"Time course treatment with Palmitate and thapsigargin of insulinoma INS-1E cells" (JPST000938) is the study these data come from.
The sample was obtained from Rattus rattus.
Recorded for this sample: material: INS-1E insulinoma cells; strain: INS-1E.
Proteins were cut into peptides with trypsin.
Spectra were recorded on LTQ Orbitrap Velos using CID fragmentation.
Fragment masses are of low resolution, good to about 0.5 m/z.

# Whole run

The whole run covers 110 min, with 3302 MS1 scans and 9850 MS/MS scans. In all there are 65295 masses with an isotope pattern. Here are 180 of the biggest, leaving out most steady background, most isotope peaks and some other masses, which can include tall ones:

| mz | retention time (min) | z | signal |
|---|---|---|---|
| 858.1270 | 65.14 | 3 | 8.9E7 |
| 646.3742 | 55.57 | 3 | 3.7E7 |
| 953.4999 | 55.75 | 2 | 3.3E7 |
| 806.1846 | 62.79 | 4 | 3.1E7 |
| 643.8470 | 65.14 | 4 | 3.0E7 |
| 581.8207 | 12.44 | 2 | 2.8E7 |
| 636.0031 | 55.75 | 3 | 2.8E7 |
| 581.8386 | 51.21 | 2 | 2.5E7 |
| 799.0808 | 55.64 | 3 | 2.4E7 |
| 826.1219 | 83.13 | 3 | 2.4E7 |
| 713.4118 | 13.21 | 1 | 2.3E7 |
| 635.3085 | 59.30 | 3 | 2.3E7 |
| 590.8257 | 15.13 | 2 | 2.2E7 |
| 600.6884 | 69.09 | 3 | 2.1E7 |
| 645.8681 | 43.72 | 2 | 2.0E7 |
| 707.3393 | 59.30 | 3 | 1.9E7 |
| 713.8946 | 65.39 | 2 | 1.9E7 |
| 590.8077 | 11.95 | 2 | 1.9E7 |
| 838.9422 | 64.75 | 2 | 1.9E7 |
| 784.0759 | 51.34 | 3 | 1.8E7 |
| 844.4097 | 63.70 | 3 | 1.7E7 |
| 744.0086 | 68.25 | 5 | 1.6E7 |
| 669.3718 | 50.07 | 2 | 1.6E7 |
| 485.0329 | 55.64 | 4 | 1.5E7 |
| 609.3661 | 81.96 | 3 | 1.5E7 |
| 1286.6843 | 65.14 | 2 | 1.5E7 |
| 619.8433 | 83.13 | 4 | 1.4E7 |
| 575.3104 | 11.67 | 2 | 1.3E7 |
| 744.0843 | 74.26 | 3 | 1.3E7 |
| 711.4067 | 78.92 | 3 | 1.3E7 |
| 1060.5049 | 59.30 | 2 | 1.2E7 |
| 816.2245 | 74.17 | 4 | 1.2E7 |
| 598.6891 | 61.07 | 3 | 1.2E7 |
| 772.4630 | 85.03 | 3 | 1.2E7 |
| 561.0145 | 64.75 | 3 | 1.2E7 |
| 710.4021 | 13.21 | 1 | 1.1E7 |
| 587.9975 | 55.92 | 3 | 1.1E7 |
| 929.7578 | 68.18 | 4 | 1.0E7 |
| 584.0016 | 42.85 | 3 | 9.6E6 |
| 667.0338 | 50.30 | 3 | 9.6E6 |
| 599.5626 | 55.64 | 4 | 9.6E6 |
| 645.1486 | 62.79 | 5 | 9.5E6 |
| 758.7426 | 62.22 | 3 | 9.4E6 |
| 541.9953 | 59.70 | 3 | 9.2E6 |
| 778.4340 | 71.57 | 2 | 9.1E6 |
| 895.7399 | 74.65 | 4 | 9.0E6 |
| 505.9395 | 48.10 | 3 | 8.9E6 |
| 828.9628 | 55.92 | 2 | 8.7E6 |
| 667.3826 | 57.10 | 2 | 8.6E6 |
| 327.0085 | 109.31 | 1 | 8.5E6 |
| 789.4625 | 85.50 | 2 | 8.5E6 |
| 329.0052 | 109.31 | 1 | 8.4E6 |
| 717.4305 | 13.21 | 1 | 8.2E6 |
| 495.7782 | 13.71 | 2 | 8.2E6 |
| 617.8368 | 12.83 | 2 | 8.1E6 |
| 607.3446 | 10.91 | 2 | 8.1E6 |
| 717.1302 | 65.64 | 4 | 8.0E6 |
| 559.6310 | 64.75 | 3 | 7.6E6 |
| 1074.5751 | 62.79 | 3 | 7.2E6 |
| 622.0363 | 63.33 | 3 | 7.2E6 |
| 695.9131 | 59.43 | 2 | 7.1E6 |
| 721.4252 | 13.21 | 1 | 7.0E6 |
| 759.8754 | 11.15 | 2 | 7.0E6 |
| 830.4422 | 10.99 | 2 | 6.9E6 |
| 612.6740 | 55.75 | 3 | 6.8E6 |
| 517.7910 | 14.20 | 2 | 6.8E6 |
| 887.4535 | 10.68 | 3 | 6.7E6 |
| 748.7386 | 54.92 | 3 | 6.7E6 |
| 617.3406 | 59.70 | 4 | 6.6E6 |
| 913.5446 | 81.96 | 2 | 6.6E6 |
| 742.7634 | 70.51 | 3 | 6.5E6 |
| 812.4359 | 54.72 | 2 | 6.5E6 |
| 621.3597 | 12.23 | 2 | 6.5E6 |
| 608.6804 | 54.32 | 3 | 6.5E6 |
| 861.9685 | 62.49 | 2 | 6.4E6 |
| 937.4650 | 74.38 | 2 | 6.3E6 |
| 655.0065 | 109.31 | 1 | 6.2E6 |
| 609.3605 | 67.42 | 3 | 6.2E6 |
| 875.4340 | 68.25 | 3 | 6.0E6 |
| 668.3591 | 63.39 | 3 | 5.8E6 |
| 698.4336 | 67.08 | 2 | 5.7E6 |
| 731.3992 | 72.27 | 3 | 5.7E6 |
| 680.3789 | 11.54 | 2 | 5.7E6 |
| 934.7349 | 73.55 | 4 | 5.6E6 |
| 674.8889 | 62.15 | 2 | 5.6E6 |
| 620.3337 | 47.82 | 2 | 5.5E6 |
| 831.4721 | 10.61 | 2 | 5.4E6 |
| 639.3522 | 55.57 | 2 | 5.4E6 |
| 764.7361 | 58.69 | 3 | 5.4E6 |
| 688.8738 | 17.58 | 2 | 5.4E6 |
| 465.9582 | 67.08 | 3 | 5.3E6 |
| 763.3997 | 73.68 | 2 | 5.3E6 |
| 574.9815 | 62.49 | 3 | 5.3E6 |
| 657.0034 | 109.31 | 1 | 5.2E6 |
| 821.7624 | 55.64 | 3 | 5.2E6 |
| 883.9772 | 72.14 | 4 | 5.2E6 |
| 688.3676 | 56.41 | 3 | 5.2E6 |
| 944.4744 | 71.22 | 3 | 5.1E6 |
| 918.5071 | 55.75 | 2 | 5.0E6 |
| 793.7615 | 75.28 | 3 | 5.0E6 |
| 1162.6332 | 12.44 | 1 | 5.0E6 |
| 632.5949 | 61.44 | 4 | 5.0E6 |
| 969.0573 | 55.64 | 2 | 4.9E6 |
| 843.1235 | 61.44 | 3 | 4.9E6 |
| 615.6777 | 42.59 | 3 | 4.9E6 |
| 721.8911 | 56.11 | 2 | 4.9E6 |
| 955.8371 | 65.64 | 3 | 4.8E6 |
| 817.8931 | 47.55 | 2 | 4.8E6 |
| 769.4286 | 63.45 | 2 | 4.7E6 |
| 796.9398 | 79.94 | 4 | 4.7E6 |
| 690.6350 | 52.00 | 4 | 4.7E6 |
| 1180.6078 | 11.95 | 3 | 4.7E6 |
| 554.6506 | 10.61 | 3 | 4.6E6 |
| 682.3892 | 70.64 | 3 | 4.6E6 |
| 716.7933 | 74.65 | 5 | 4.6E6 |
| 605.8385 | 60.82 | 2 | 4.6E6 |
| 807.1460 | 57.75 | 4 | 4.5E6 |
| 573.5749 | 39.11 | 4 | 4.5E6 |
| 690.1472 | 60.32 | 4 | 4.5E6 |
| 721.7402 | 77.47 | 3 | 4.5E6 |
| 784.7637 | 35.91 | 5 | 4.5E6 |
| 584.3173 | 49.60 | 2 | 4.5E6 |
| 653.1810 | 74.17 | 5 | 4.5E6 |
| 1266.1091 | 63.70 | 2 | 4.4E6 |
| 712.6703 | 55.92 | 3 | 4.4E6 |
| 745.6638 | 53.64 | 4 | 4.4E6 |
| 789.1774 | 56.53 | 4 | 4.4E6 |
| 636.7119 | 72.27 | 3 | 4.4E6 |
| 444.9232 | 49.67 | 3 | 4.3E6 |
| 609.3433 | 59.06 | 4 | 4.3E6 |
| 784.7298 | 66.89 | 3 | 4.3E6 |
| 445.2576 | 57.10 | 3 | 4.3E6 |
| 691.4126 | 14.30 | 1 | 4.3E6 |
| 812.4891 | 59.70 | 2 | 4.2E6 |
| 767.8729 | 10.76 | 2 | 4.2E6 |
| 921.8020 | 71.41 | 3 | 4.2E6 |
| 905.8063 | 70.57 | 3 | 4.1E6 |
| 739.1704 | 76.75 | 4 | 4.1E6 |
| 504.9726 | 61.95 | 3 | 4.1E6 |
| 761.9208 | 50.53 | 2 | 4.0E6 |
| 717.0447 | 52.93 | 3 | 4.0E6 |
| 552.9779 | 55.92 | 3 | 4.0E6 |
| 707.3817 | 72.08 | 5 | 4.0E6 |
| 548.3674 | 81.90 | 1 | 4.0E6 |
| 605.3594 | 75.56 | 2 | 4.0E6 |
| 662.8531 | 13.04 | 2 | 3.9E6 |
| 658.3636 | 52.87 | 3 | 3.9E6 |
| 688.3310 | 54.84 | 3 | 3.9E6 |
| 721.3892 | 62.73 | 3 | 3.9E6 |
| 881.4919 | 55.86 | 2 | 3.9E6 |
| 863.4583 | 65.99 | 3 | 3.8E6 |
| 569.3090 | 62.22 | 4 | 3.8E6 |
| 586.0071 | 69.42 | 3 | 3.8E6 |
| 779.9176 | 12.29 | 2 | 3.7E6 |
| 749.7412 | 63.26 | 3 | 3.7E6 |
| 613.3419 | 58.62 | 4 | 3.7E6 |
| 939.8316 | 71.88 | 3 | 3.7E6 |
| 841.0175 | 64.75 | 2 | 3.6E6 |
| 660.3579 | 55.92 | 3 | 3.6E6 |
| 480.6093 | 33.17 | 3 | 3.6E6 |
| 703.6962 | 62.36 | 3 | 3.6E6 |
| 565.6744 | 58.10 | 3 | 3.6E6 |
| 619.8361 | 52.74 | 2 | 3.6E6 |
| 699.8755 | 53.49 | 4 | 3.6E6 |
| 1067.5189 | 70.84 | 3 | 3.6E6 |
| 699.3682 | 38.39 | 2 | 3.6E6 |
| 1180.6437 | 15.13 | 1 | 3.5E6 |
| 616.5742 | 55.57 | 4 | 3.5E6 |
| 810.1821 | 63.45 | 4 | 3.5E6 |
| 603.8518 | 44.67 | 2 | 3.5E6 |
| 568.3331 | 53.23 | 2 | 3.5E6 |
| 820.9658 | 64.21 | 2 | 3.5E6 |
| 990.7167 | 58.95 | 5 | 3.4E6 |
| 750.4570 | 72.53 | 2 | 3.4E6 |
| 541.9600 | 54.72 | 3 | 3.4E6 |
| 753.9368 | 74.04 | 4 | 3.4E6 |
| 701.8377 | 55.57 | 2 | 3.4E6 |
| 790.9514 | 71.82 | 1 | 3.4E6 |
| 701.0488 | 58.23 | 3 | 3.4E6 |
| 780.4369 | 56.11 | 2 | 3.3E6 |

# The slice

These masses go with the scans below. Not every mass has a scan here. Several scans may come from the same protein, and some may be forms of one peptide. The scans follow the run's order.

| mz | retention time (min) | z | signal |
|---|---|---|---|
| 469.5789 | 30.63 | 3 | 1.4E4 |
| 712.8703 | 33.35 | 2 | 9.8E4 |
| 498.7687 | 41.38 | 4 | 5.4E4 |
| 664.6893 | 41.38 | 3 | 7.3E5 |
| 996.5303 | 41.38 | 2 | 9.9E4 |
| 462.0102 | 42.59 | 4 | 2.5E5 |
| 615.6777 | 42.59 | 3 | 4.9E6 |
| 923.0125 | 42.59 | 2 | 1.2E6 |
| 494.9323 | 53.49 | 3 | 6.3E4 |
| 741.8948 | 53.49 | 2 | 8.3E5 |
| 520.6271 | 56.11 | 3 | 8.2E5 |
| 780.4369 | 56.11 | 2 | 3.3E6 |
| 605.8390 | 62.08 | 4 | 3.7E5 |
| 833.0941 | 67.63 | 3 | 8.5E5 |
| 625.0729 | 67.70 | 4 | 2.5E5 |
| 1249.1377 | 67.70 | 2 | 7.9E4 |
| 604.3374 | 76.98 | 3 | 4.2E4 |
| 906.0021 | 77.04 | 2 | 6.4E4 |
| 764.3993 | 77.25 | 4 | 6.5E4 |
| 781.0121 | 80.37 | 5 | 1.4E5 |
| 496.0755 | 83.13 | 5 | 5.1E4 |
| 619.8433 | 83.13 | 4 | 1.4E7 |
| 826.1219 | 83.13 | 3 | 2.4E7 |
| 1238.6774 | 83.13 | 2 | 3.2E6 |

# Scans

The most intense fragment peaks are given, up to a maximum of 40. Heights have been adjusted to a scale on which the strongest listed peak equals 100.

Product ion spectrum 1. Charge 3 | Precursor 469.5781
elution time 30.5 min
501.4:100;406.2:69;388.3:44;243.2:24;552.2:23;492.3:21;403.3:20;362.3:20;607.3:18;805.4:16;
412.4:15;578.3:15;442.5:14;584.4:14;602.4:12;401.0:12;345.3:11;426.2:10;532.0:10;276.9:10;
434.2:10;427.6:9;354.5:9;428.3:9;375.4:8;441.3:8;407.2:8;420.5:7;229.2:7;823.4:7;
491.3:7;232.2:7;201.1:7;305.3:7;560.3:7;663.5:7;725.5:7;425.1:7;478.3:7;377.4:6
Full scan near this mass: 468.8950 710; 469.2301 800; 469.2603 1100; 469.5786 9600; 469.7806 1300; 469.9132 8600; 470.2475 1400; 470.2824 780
Potential peptides: {"(itraq8)-TPVS(-h2o)EDM(ox)LGR": "low, 40%", "(itraq8)-T(-h2o)PVSEDM(ox)LGR": "very low, 25%", "(itraq8)-TPVSE(-h2o)DM(ox)LGR": "very low, 20%"}
Source protein: V-type proton ATPase subunit B, brain isoform (Atp6v1b2, P62815, Rattus norvegicus)
Peak labels (best match): 232.2: y2 | 345.3: y3 | 401.0: b5(2+) | 403.3: y7(2+) | 406.2: b1 | 407.2: b1 iso1 | 492.3: y4 | 501.4: y9(2+) | 532.0: b7(2+) | 584.4: b3-H2O | 602.4: b3 | 607.3: y5 | 805.4: y7

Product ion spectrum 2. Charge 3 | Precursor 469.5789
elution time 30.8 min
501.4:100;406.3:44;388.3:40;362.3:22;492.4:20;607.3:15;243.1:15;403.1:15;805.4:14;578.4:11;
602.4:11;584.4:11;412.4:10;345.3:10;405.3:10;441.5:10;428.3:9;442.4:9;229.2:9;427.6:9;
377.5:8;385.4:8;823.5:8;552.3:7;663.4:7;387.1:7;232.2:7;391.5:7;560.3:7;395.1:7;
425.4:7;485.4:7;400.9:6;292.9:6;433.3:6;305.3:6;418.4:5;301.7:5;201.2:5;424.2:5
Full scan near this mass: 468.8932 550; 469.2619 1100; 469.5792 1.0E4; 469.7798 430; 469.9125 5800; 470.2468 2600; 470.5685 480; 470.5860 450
Potential peptides: {"(itraq8)-TPVS(-h2o)EDM(ox)LGR": "low, 55%", "(itraq8)-TPVSE(-h2o)DM(ox)LGR": "very low, 30%"}
Source protein: V-type proton ATPase subunit B, brain isoform (Atp6v1b2, P62815, Rattus norvegicus)
Peak labels (best match): 232.2: y2 | 345.3: y3 | 400.9: b5(2+) | 403.1: y7(2+) | 406.3: b1 | 485.4: b2-H2O | 492.4: y4 | 501.4: y9(2+) | 584.4: b3-H2O | 602.4: b3 | 607.3: y5 | 805.4: y7

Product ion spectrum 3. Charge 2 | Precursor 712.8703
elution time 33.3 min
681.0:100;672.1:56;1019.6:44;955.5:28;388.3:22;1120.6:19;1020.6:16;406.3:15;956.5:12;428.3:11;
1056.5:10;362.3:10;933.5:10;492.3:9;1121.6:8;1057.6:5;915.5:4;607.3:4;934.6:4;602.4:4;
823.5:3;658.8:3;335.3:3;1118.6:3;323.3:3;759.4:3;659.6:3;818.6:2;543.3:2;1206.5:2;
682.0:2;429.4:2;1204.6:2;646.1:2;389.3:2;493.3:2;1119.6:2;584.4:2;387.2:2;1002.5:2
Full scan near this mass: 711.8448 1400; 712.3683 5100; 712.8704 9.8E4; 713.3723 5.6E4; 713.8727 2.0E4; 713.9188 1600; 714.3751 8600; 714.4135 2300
Potential peptides: {"(itraq8)-TPVSEDM(ox)LGR": "high, 90%"}
Source protein: V-type proton ATPase subunit B, brain isoform (Atp6v1b2, P62815, Rattus norvegicus)
Peak labels: 406.3: b1 | 492.3: y4 | 493.3: y4 iso1 | 584.4: b3-H2O | 602.4: b3 | 607.3: y5 | 818.6: b5 | 823.5: y7 | 915.5: b6-H2O | 933.5: b6 | 934.6: b6 iso1 | 1002.5: y9-NH3 | 1019.6: y9 | 1020.6: y9 iso1

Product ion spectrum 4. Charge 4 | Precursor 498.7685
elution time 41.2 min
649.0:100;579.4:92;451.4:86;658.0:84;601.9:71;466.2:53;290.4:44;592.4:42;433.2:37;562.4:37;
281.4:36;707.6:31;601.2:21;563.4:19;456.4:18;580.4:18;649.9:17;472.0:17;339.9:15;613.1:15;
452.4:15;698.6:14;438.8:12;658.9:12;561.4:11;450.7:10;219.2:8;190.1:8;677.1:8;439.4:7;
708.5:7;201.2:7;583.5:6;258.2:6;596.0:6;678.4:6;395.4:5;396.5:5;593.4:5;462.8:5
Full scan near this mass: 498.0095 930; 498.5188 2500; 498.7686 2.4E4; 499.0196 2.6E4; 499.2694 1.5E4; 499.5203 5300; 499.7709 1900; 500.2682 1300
Potential peptides: {"(ac)-M(ox)TM(ox)DK(itraq8)SELVQK(itraq8)": "very high, 98%"}
Source protein: 14-3-3 protein beta/alpha (Ywhab, P35213, Rattus norvegicus)
Peak labels: 190.1: b1 | 290.4: y2(2+) | 339.9: y3(2+) | 433.2: y1-H2O | 451.4: y1 | 452.4: y1 iso1 | 561.4: y2-H2O | 579.4: y2 | 580.4: y2 iso1 | 592.4: b7-H2O(2+) | 601.2: b7(2+) | 649.0: b8-H2O(2+) | 658.0: b8(2+) | 678.4: y3 | 698.6: b9-H2O(2+) | 707.6: b9(2+)

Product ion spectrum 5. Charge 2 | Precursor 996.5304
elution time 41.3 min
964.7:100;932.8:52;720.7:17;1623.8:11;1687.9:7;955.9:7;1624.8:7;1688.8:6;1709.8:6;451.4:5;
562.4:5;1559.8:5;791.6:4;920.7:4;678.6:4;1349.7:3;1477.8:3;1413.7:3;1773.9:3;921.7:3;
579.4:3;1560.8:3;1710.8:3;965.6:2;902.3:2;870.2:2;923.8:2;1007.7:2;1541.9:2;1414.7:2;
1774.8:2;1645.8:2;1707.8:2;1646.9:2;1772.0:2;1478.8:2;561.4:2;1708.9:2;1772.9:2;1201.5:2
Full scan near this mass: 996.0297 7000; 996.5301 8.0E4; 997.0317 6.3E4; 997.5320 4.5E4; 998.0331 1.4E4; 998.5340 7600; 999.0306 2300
The same neutral mass as scan 4, in a different charge state and at about the same time. The peaks in common include that scan's y1, y2 and y3.
Potential peptides: {"(ac)-M(ox)TM(ox)DK(itraq8)SELVQK(itraq8)": "high, 90%"}
Source protein: 14-3-3 protein beta/alpha (Ywhab, P35213, Rattus norvegicus)
Peak labels: 451.4: y1 | 561.4: y2-H2O | 562.4: y2-NH3 | 579.4: y2 | 678.6: y3 | 720.7: y7(2+) | 791.6: y4 | 902.3: y10(2+) | 920.7: y5 | 1007.7: y6 | 1201.5: b7 | 1413.7: b9 | 1414.7: b9 iso1 | 1541.9: b10

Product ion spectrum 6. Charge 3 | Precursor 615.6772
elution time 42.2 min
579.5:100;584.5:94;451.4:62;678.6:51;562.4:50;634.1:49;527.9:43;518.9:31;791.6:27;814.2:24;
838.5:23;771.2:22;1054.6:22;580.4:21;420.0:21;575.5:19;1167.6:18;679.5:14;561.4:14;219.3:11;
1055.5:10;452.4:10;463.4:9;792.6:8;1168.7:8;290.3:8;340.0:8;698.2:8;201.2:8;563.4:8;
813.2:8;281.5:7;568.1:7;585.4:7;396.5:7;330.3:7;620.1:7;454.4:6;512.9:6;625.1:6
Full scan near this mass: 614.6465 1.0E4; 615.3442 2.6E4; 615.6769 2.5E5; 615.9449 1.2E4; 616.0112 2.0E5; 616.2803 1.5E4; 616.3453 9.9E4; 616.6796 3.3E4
Compared with scan 4, the neutral mass is about 147.04 Da lighter. The peaks in common include scan 4's y1, y2, y2(2+), y3 and y3(2+). Shifted by that mass, divided by the ion's charge: scan 4's b7(2+) to 527.9 (b6(2+) here), b8(2+) to 584.5 (b7(2+) here), b9(2+) to 634.1 (b8(2+) here).
Potential peptides: {"(ac)-TM(ox)DK(itraq8)SELVQK(itraq8)": "high, 95%", "(itraq8)-NM(ox)GSWASLVQK(itraq8)": "very low, 5%"}
Source protein: 14-3-3 protein beta/alpha (Ywhab, P35213, Rattus norvegicus)
Peak labels (best match): 290.3: y2(2+) | 340.0: y3(2+) | 396.5: y4(2+) | 420.0: b4(2+) | 451.4: y1 | 452.4: y1 iso1 | 454.4: b5-H2O(2+) | 463.4: b5(2+) | 518.9: b6-H2O(2+) or y8(3+) | 527.9: b6(2+) | 561.4: y2-H2O | 562.4: y2-NH3 or y9-H2O(3+) | 568.1: y9(3+) | 575.5: b7-H2O(2+) | 579.5: y2 | 580.4: y2 iso1 | 584.5: b7(2+) | 625.1: b8-H2O(2+) | 634.1: b8(2+) | 678.6: y3 | 679.5: y3 iso1 | 698.2: b9(2+) | 791.6: y4 | 792.6: y4 iso1 | 838.5: b4 | 1054.6: b6 | 1055.5: b6 iso1 | 1167.6: b7 | 1168.7: b7 iso1

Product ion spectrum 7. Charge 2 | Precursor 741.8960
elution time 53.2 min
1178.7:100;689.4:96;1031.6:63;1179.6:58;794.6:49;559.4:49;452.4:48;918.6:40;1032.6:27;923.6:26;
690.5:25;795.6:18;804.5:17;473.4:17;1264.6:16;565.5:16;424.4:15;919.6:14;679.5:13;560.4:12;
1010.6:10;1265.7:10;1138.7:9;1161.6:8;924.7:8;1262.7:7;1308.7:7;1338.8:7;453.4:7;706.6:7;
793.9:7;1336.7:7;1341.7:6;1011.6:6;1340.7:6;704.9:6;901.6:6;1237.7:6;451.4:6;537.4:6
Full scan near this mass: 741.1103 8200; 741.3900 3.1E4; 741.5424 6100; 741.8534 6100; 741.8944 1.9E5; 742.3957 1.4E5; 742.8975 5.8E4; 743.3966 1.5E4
Potential peptides: {"(itraq8)-FLNDSEQVAR": "very high, 98%"}
Source protein: Transmembrane and ubiquitin-like domain-containing protein 1 (Tmub1, Q53AQ4, Rattus norvegicus)
Peak labels: 424.4: a1 | 452.4: b1 | 453.4: b1 iso1 | 473.4: y4 | 537.4: a2 | 565.5: b2 | 679.5: b3 | 689.4: y6 | 690.5: y6 iso1 | 794.6: b4 | 795.6: b4 iso1 | 804.5: y7 | 901.6: y8-NH3 | 918.6: y8 | 919.6: y8 iso1 | 1010.6: b6 | 1011.6: b6 iso1 | 1031.6: y9 | 1032.6: y9 iso1 | 1138.7: b7 | 1237.7: b8 | 1308.7: b9

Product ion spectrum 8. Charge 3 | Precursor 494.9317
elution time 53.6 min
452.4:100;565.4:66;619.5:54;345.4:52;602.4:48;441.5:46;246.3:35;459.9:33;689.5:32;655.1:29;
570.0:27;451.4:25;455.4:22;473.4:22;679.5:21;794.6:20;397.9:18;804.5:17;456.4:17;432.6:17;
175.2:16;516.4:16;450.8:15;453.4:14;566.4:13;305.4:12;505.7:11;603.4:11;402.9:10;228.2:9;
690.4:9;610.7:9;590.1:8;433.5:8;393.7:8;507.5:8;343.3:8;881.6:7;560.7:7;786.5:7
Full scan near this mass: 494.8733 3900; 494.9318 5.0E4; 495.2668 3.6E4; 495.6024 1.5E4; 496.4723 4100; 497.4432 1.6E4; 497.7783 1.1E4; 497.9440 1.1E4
Same neutral mass as scan 7, at another charge and at about the same time. The peaks in common include that scan's b1, b2, b3, b4, y4, y6 and y7.
Potential peptides: {"(itraq8)-FLNDSEQVAR": "very high, 99%"}
Source protein: Transmembrane and ubiquitin-like domain-containing protein 1 (Tmub1, Q53AQ4, Rattus norvegicus)
Peak labels: 175.2: y1 | 228.2: y2-H2O | 246.3: y2 | 345.4: y3 | 393.7: y7-H2O(2+) | 402.9: y7(2+) | 441.5: b5(2+) | 452.4: b1 | 453.4: b1 iso1 | 455.4: y4-H2O | 459.9: y8(2+) | 473.4: y4 | 507.5: y9-H2O(2+) | 516.4: y9(2+) | 565.4: b2 | 566.4: b2 iso1 | 570.0: b7(2+) | 602.4: y5 | 603.4: y5 iso1 | 619.5: b8(2+) | 655.1: b9(2+) | 679.5: b3 | 689.5: y6 | 690.4: y6 iso1 | 786.5: y7-H2O | 794.6: b4 | 804.5: y7 | 881.6: b5

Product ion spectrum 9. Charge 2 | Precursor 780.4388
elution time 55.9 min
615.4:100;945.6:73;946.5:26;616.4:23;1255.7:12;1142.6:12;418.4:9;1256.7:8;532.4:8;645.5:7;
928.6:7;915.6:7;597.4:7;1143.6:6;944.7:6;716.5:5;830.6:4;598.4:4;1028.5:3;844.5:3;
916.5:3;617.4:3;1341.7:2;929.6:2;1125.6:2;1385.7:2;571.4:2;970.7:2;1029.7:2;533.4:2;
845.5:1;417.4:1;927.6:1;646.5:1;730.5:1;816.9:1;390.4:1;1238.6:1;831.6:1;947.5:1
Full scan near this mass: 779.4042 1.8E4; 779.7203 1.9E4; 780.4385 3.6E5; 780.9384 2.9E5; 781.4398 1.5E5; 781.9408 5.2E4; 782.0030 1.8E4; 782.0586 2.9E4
Potential peptides: {"(itraq8)-LNLANDPTIER": "very high, 99%"}
Source protein: V-type proton ATPase subunit B, brain isoform (Atp6v1b2, P62815, Rattus norvegicus)
Peak labels: 417.4: y3 | 418.4: b1 | 532.4: b2 | 533.4: b2 iso1 | 597.4: y5-H2O | 615.4: y5 | 616.4: y5 iso1 | 645.5: b3 | 646.5: b3 iso1 | 716.5: b4 | 830.6: b5 | 831.6: b5 iso1 | 844.5: y7 | 845.5: y7 iso1 | 915.6: y8 | 916.5: y8 iso1 | 927.6: b6-H2O | 928.6: b6-NH3 | 929.6: b6-NH3 iso1 | 945.6: b6 | 946.5: b6 iso1 | 1028.5: y9 | 1029.7: y9 iso1 | 1142.6: y10

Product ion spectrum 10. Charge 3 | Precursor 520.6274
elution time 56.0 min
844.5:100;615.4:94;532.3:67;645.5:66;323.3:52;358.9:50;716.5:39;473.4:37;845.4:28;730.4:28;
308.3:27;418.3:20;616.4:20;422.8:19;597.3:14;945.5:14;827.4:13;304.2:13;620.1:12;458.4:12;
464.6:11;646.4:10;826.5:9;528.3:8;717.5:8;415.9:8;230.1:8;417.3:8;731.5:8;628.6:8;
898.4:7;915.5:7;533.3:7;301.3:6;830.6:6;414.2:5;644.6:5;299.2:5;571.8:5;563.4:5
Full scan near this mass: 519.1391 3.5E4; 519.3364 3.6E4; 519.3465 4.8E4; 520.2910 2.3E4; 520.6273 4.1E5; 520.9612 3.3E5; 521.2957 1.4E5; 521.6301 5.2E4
Same neutral mass as scan 9, at another charge and at about the same time. Recurring here: that scan's b3, b4, b5, b6, y3, y5, y7 and y8.
Potential peptides: {"(itraq8)-LNLANDPTIER": "very high, 99%"}
Source protein: V-type proton ATPase subunit B, brain isoform (Atp6v1b2, P62815, Rattus norvegicus)
Peak labels: 299.2: y5-H2O(2+) | 304.2: y2 | 308.3: y5(2+) | 323.3: b3(2+) | 358.9: b4(2+) | 415.9: b5(2+) | 417.3: y3 | 418.3: b1 | 422.8: y7(2+) | 458.4: y8(2+) | 473.4: b6(2+) | 532.3: b2 | 533.3: b2 iso1 | 571.8: y10(2+) | 597.3: y5-H2O | 615.4: y5 | 616.4: y5 iso1 | 620.1: b9-H2O(2+) | 645.5: b3 | 646.4: b3 iso1 | 716.5: b4 | 717.5: b4 iso1 | 730.4: y6 | 731.5: y6 iso1 | 826.5: y7-H2O | 827.4: y7-NH3 | 830.6: b5 | 844.5: y7 | 845.4: y7 iso1 | 898.4: y8-NH3 | 915.5: y8 | 945.5: b6

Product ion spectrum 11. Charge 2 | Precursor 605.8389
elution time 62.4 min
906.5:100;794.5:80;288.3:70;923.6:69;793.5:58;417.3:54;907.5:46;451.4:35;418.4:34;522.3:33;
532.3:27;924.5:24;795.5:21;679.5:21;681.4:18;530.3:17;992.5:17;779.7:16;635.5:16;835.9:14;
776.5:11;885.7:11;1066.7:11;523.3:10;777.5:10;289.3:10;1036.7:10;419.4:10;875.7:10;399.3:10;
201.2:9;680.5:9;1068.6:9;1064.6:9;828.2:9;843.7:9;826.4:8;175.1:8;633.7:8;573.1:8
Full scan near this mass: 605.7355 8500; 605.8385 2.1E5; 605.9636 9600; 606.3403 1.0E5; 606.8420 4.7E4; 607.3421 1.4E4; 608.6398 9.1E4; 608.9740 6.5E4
Potential peptides: {"(itraq8)-LNFDELR": "moderate, 80%"}
Source protein: Polycystin-2 (Pkd2, A6K5R6, Rattus norvegicus), if the peptide is right
Peak labels: 175.1: y1 | 288.3: y2 | 399.3: y3-H2O | 417.3: y3 | 532.3: y4 or b2 | 679.5: y5 or b3 | 776.5: b4-H2O | 793.5: y6 | 794.5: b4 | 795.5: b4 iso1 | 906.5: b5-NH3 | 907.5: b5-NH3 iso1 | 923.6: b5 | 924.5: b5 iso1 | 1036.7: b6

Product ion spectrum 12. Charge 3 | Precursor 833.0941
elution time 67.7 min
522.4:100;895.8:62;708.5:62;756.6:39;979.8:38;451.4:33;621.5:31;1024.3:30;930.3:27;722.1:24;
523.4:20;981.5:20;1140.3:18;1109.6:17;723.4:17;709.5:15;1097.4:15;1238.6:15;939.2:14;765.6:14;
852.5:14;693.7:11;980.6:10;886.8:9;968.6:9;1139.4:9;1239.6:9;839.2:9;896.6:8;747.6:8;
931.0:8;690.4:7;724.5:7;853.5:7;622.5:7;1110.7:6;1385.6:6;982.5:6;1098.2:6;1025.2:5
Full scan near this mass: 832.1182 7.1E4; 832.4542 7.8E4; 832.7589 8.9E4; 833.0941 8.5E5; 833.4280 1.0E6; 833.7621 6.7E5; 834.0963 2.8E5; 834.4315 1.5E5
Potential peptides: {"(itraq8)-SW(diox)IEEQEM(ox)GSFLSVAK(itraq8)": "high, 85%"}
Source protein: Cytosol aminopeptidase (Lap3, Q68FS4, Rattus norvegicus)
Peak labels: 451.4: y1 | 522.4: y2 | 523.4: y2 iso1 | 621.5: y3 | 622.5: y3 iso1 | 690.4: y4-H2O | 693.7: b8(2+) | 708.5: y4 | 709.5: y4 iso1 | 722.1: b9(2+) | 723.4: b3 | 724.5: b3 iso1 | 756.6: b10-H2O(2+) | 765.6: b10(2+) | 839.2: b11(2+) | 852.5: b4 | 853.5: b4 iso1 | 895.8: b12(2+) | 939.2: b13(2+) | 968.6: y6 | 979.8: b14-H2O(2+) | 981.5: b5 | 982.5: b5 iso1 | 1024.3: b15(2+) | 1109.6: b6 | 1110.7: b6 iso1 | 1238.6: b7 | 1239.6: b7 iso1 | 1385.6: b8

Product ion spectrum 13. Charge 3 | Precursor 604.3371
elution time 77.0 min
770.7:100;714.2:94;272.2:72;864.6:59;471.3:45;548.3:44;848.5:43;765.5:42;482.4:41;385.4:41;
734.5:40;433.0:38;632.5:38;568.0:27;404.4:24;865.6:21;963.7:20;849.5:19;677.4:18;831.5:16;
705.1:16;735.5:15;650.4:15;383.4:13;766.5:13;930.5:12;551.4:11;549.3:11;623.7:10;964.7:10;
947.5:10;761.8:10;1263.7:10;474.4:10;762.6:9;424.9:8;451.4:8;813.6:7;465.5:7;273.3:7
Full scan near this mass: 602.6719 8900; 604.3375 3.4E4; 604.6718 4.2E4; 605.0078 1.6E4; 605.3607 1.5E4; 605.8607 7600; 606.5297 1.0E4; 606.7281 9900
Potential peptides: {"(itraq8)-VFVDVVNGEYIPR": "very high, 99%"}
Source protein: URI1, prefoldin-like chaperone (Uri1, A0ABK0M3M5, Rattus norvegicus)
Peak labels: 272.2: y2 | 383.4: b4(2+) | 385.4: y3 | 404.4: b1 | 424.9: y7(2+) | 433.0: b5(2+) | 465.5: y8-H2O(2+) | 474.4: y8(2+) | 482.4: b6(2+) | 548.3: y4 | 549.3: y4 iso1 | 551.4: b2 | 568.0: b8(2+) | 623.7: b9-H2O(2+) | 632.5: b9(2+) or b3-H2O | 650.4: b3 | 677.4: y5 | 714.2: b10(2+) | 734.5: y6 | 735.5: y6 iso1 | 761.8: b11-H2O(2+) | 765.5: b4 | 766.5: b4 iso1 | 770.7: b11(2+) | 831.5: y7-NH3 | 848.5: y7 | 849.5: y7 iso1 | 864.6: b5 | 865.6: b5 iso1 | 930.5: y8-NH3 | 947.5: y8 | 963.7: b6 | 964.7: b6 iso1 | 1263.7: b9

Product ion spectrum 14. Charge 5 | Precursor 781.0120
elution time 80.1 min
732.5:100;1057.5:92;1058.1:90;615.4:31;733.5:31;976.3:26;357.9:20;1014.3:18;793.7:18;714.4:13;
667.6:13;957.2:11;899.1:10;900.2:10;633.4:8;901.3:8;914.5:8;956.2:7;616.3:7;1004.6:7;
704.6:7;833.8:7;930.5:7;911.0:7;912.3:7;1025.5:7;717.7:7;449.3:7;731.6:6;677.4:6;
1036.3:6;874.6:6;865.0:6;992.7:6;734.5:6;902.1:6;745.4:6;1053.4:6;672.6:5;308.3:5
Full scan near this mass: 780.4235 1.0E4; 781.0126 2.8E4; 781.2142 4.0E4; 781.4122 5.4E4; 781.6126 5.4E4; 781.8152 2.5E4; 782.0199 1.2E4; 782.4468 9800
Potential peptides: {"(itraq8)-SGPSVPVSVQTK(itraq8)DDVYEAFM(ox)K(itraq8)EM(ox)EGLL": "low, 60%"}
Source protein: WW domain-binding protein 11 (Wbp11, Q5PQQ2, Rattus norvegicus), if the peptide is right
Peak labels: 449.3: b2 | 615.4: b4-H2O | 616.3: b4-H2O iso1 | 633.4: b4 | 714.4: b5-H2O | 732.5: b5 | 733.5: b5 iso1 | 899.1: y12(2+) | 957.2: y19-H2O(3+) or y19-NH3(3+) | 1053.4: b15(2+) | 1057.5: y22(3+)

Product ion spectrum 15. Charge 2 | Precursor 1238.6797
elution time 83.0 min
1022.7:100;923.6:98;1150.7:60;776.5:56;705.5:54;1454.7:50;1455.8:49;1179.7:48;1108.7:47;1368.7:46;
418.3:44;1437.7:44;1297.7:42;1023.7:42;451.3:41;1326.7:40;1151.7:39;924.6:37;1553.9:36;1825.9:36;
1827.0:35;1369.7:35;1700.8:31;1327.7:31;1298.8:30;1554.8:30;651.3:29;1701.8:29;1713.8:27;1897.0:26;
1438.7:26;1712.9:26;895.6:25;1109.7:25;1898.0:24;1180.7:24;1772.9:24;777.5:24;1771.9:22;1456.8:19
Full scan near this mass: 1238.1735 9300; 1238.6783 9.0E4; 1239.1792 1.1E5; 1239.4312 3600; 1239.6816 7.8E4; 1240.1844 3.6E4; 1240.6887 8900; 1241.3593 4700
Potential peptides: {"(itraq8)-ITGEAFVQFASQELAEK(itraq8)": "very high, 99%"}
Source protein: Heterogeneous nuclear ribonucleoprotein F (Hnrnpf, Q794E4, Rattus norvegicus)
Peak labels: 418.3: b1 | 451.3: y1 | 651.3: y3 | 705.5: b4 | 776.5: b5 | 777.5: b5 iso1 | 895.6: a6 | 923.6: b6 | 924.6: b6 iso1 | 1022.7: b7 | 1023.7: b7 iso1 | 1108.7: y7 | 1109.7: y7 iso1 | 1150.7: b8 | 1151.7: b8 iso1 | 1179.7: y8 | 1180.7: y8 iso1 | 1297.7: b9 | 1298.8: b9 iso1 | 1326.7: y9 | 1327.7: y9 iso1 | 1368.7: b10 | 1369.7: b10 iso1 | 1437.7: b11-H2O or y10-NH3 | 1454.7: y10 | 1553.9: y11 | 1554.8: y11 iso1 | 1700.8: y12 | 1701.8: y12 iso1 | 1712.9: b13 | 1713.8: b13 iso1 | 1771.9: y13 | 1772.9: y13 iso1 | 1825.9: b14 | 1827.0: b14 iso1 | 1897.0: b15 | 1898.0: b15 iso1

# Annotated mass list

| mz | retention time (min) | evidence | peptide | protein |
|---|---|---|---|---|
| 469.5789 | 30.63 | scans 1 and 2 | (itraq8)-TPVS(-h2o)EDM(ox)LGR (site uncertain) | Atp6v1b2 |
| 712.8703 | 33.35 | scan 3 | (itraq8)-TPVSEDM(ox)LGR | Atp6v1b2 |
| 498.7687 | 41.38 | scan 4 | (ac)-M(ox)TM(ox)DK(itraq8)SELVQK(itraq8) | Ywhab |
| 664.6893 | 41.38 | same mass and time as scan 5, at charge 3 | (ac)-M(ox)TM(ox)DK(itraq8)SELVQK(itraq8) | Ywhab |
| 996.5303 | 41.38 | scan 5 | (ac)-M(ox)TM(ox)DK(itraq8)SELVQK(itraq8) | Ywhab |
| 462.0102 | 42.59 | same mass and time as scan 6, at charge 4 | (ac)-TM(ox)DK(itraq8)SELVQK(itraq8) | Ywhab |
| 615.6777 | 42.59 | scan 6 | (ac)-TM(ox)DK(itraq8)SELVQK(itraq8) | Ywhab |
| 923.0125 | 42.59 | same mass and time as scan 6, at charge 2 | (ac)-TM(ox)DK(itraq8)SELVQK(itraq8) | Ywhab |
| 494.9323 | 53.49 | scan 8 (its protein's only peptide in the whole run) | (itraq8)-FLNDSEQVAR | Tmub1 (rests on one peptide) |
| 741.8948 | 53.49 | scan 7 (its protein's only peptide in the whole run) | (itraq8)-FLNDSEQVAR | Tmub1 (rests on one peptide) |
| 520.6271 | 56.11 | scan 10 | (itraq8)-LNLANDPTIER | Atp6v1b2 |
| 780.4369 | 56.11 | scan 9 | (itraq8)-LNLANDPTIER | Atp6v1b2 |
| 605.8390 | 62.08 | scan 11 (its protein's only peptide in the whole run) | (itraq8)-LNFDELR (uncertain) | Pkd2, if the peptide is right (rests on one peptide) |
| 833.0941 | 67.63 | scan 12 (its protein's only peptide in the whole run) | (itraq8)-SW(diox)IEEQEM(ox)GSFLSVAK(itraq8) | Lap3 (rests on one peptide) |
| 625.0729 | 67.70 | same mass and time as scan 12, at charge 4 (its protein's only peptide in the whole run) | (itraq8)-SW(diox)IEEQEM(ox)GSFLSVAK(itraq8) | Lap3 (rests on one peptide) |
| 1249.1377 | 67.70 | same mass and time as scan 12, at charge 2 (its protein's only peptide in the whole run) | (itraq8)-SW(diox)IEEQEM(ox)GSFLSVAK(itraq8) | Lap3 (rests on one peptide) |
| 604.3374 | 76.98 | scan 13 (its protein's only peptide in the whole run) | (itraq8)-VFVDVVNGEYIPR | Uri1 (rests on one peptide) |
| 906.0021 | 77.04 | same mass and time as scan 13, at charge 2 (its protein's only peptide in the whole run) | (itraq8)-VFVDVVNGEYIPR | Uri1 (rests on one peptide) |
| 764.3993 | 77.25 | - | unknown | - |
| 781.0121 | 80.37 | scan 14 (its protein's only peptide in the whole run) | (itraq8)-SGPSVPVSVQTK(itraq8)DDVYEAFM(ox)K(itraq8)EM(ox)EGLL (uncertain) | Wbp11, if the peptide is right (rests on one peptide) |
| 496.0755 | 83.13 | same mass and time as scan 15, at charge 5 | (itraq8)-ITGEAFVQFASQELAEK(itraq8) | Hnrnpf |
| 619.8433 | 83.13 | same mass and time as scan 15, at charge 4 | (itraq8)-ITGEAFVQFASQELAEK(itraq8) | Hnrnpf |
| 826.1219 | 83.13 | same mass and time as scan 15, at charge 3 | (itraq8)-ITGEAFVQFASQELAEK(itraq8) | Hnrnpf |
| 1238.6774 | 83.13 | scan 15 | (itraq8)-ITGEAFVQFASQELAEK(itraq8) | Hnrnpf |

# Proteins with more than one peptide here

- Scans 1, 2, 3, 9 and 10: 2 peptides of V-type proton ATPase subunit B, brain isoform (Atp6v1b2, P62815, Rattus norvegicus). These scans cover residues 121-130 and 261-271 of its 511 residues.
- Scans 4, 5 and 6: 2 peptides of 14-3-3 protein beta/alpha (Ywhab, P35213, Rattus norvegicus). These scans cover residues 1-11 of its 246 residues.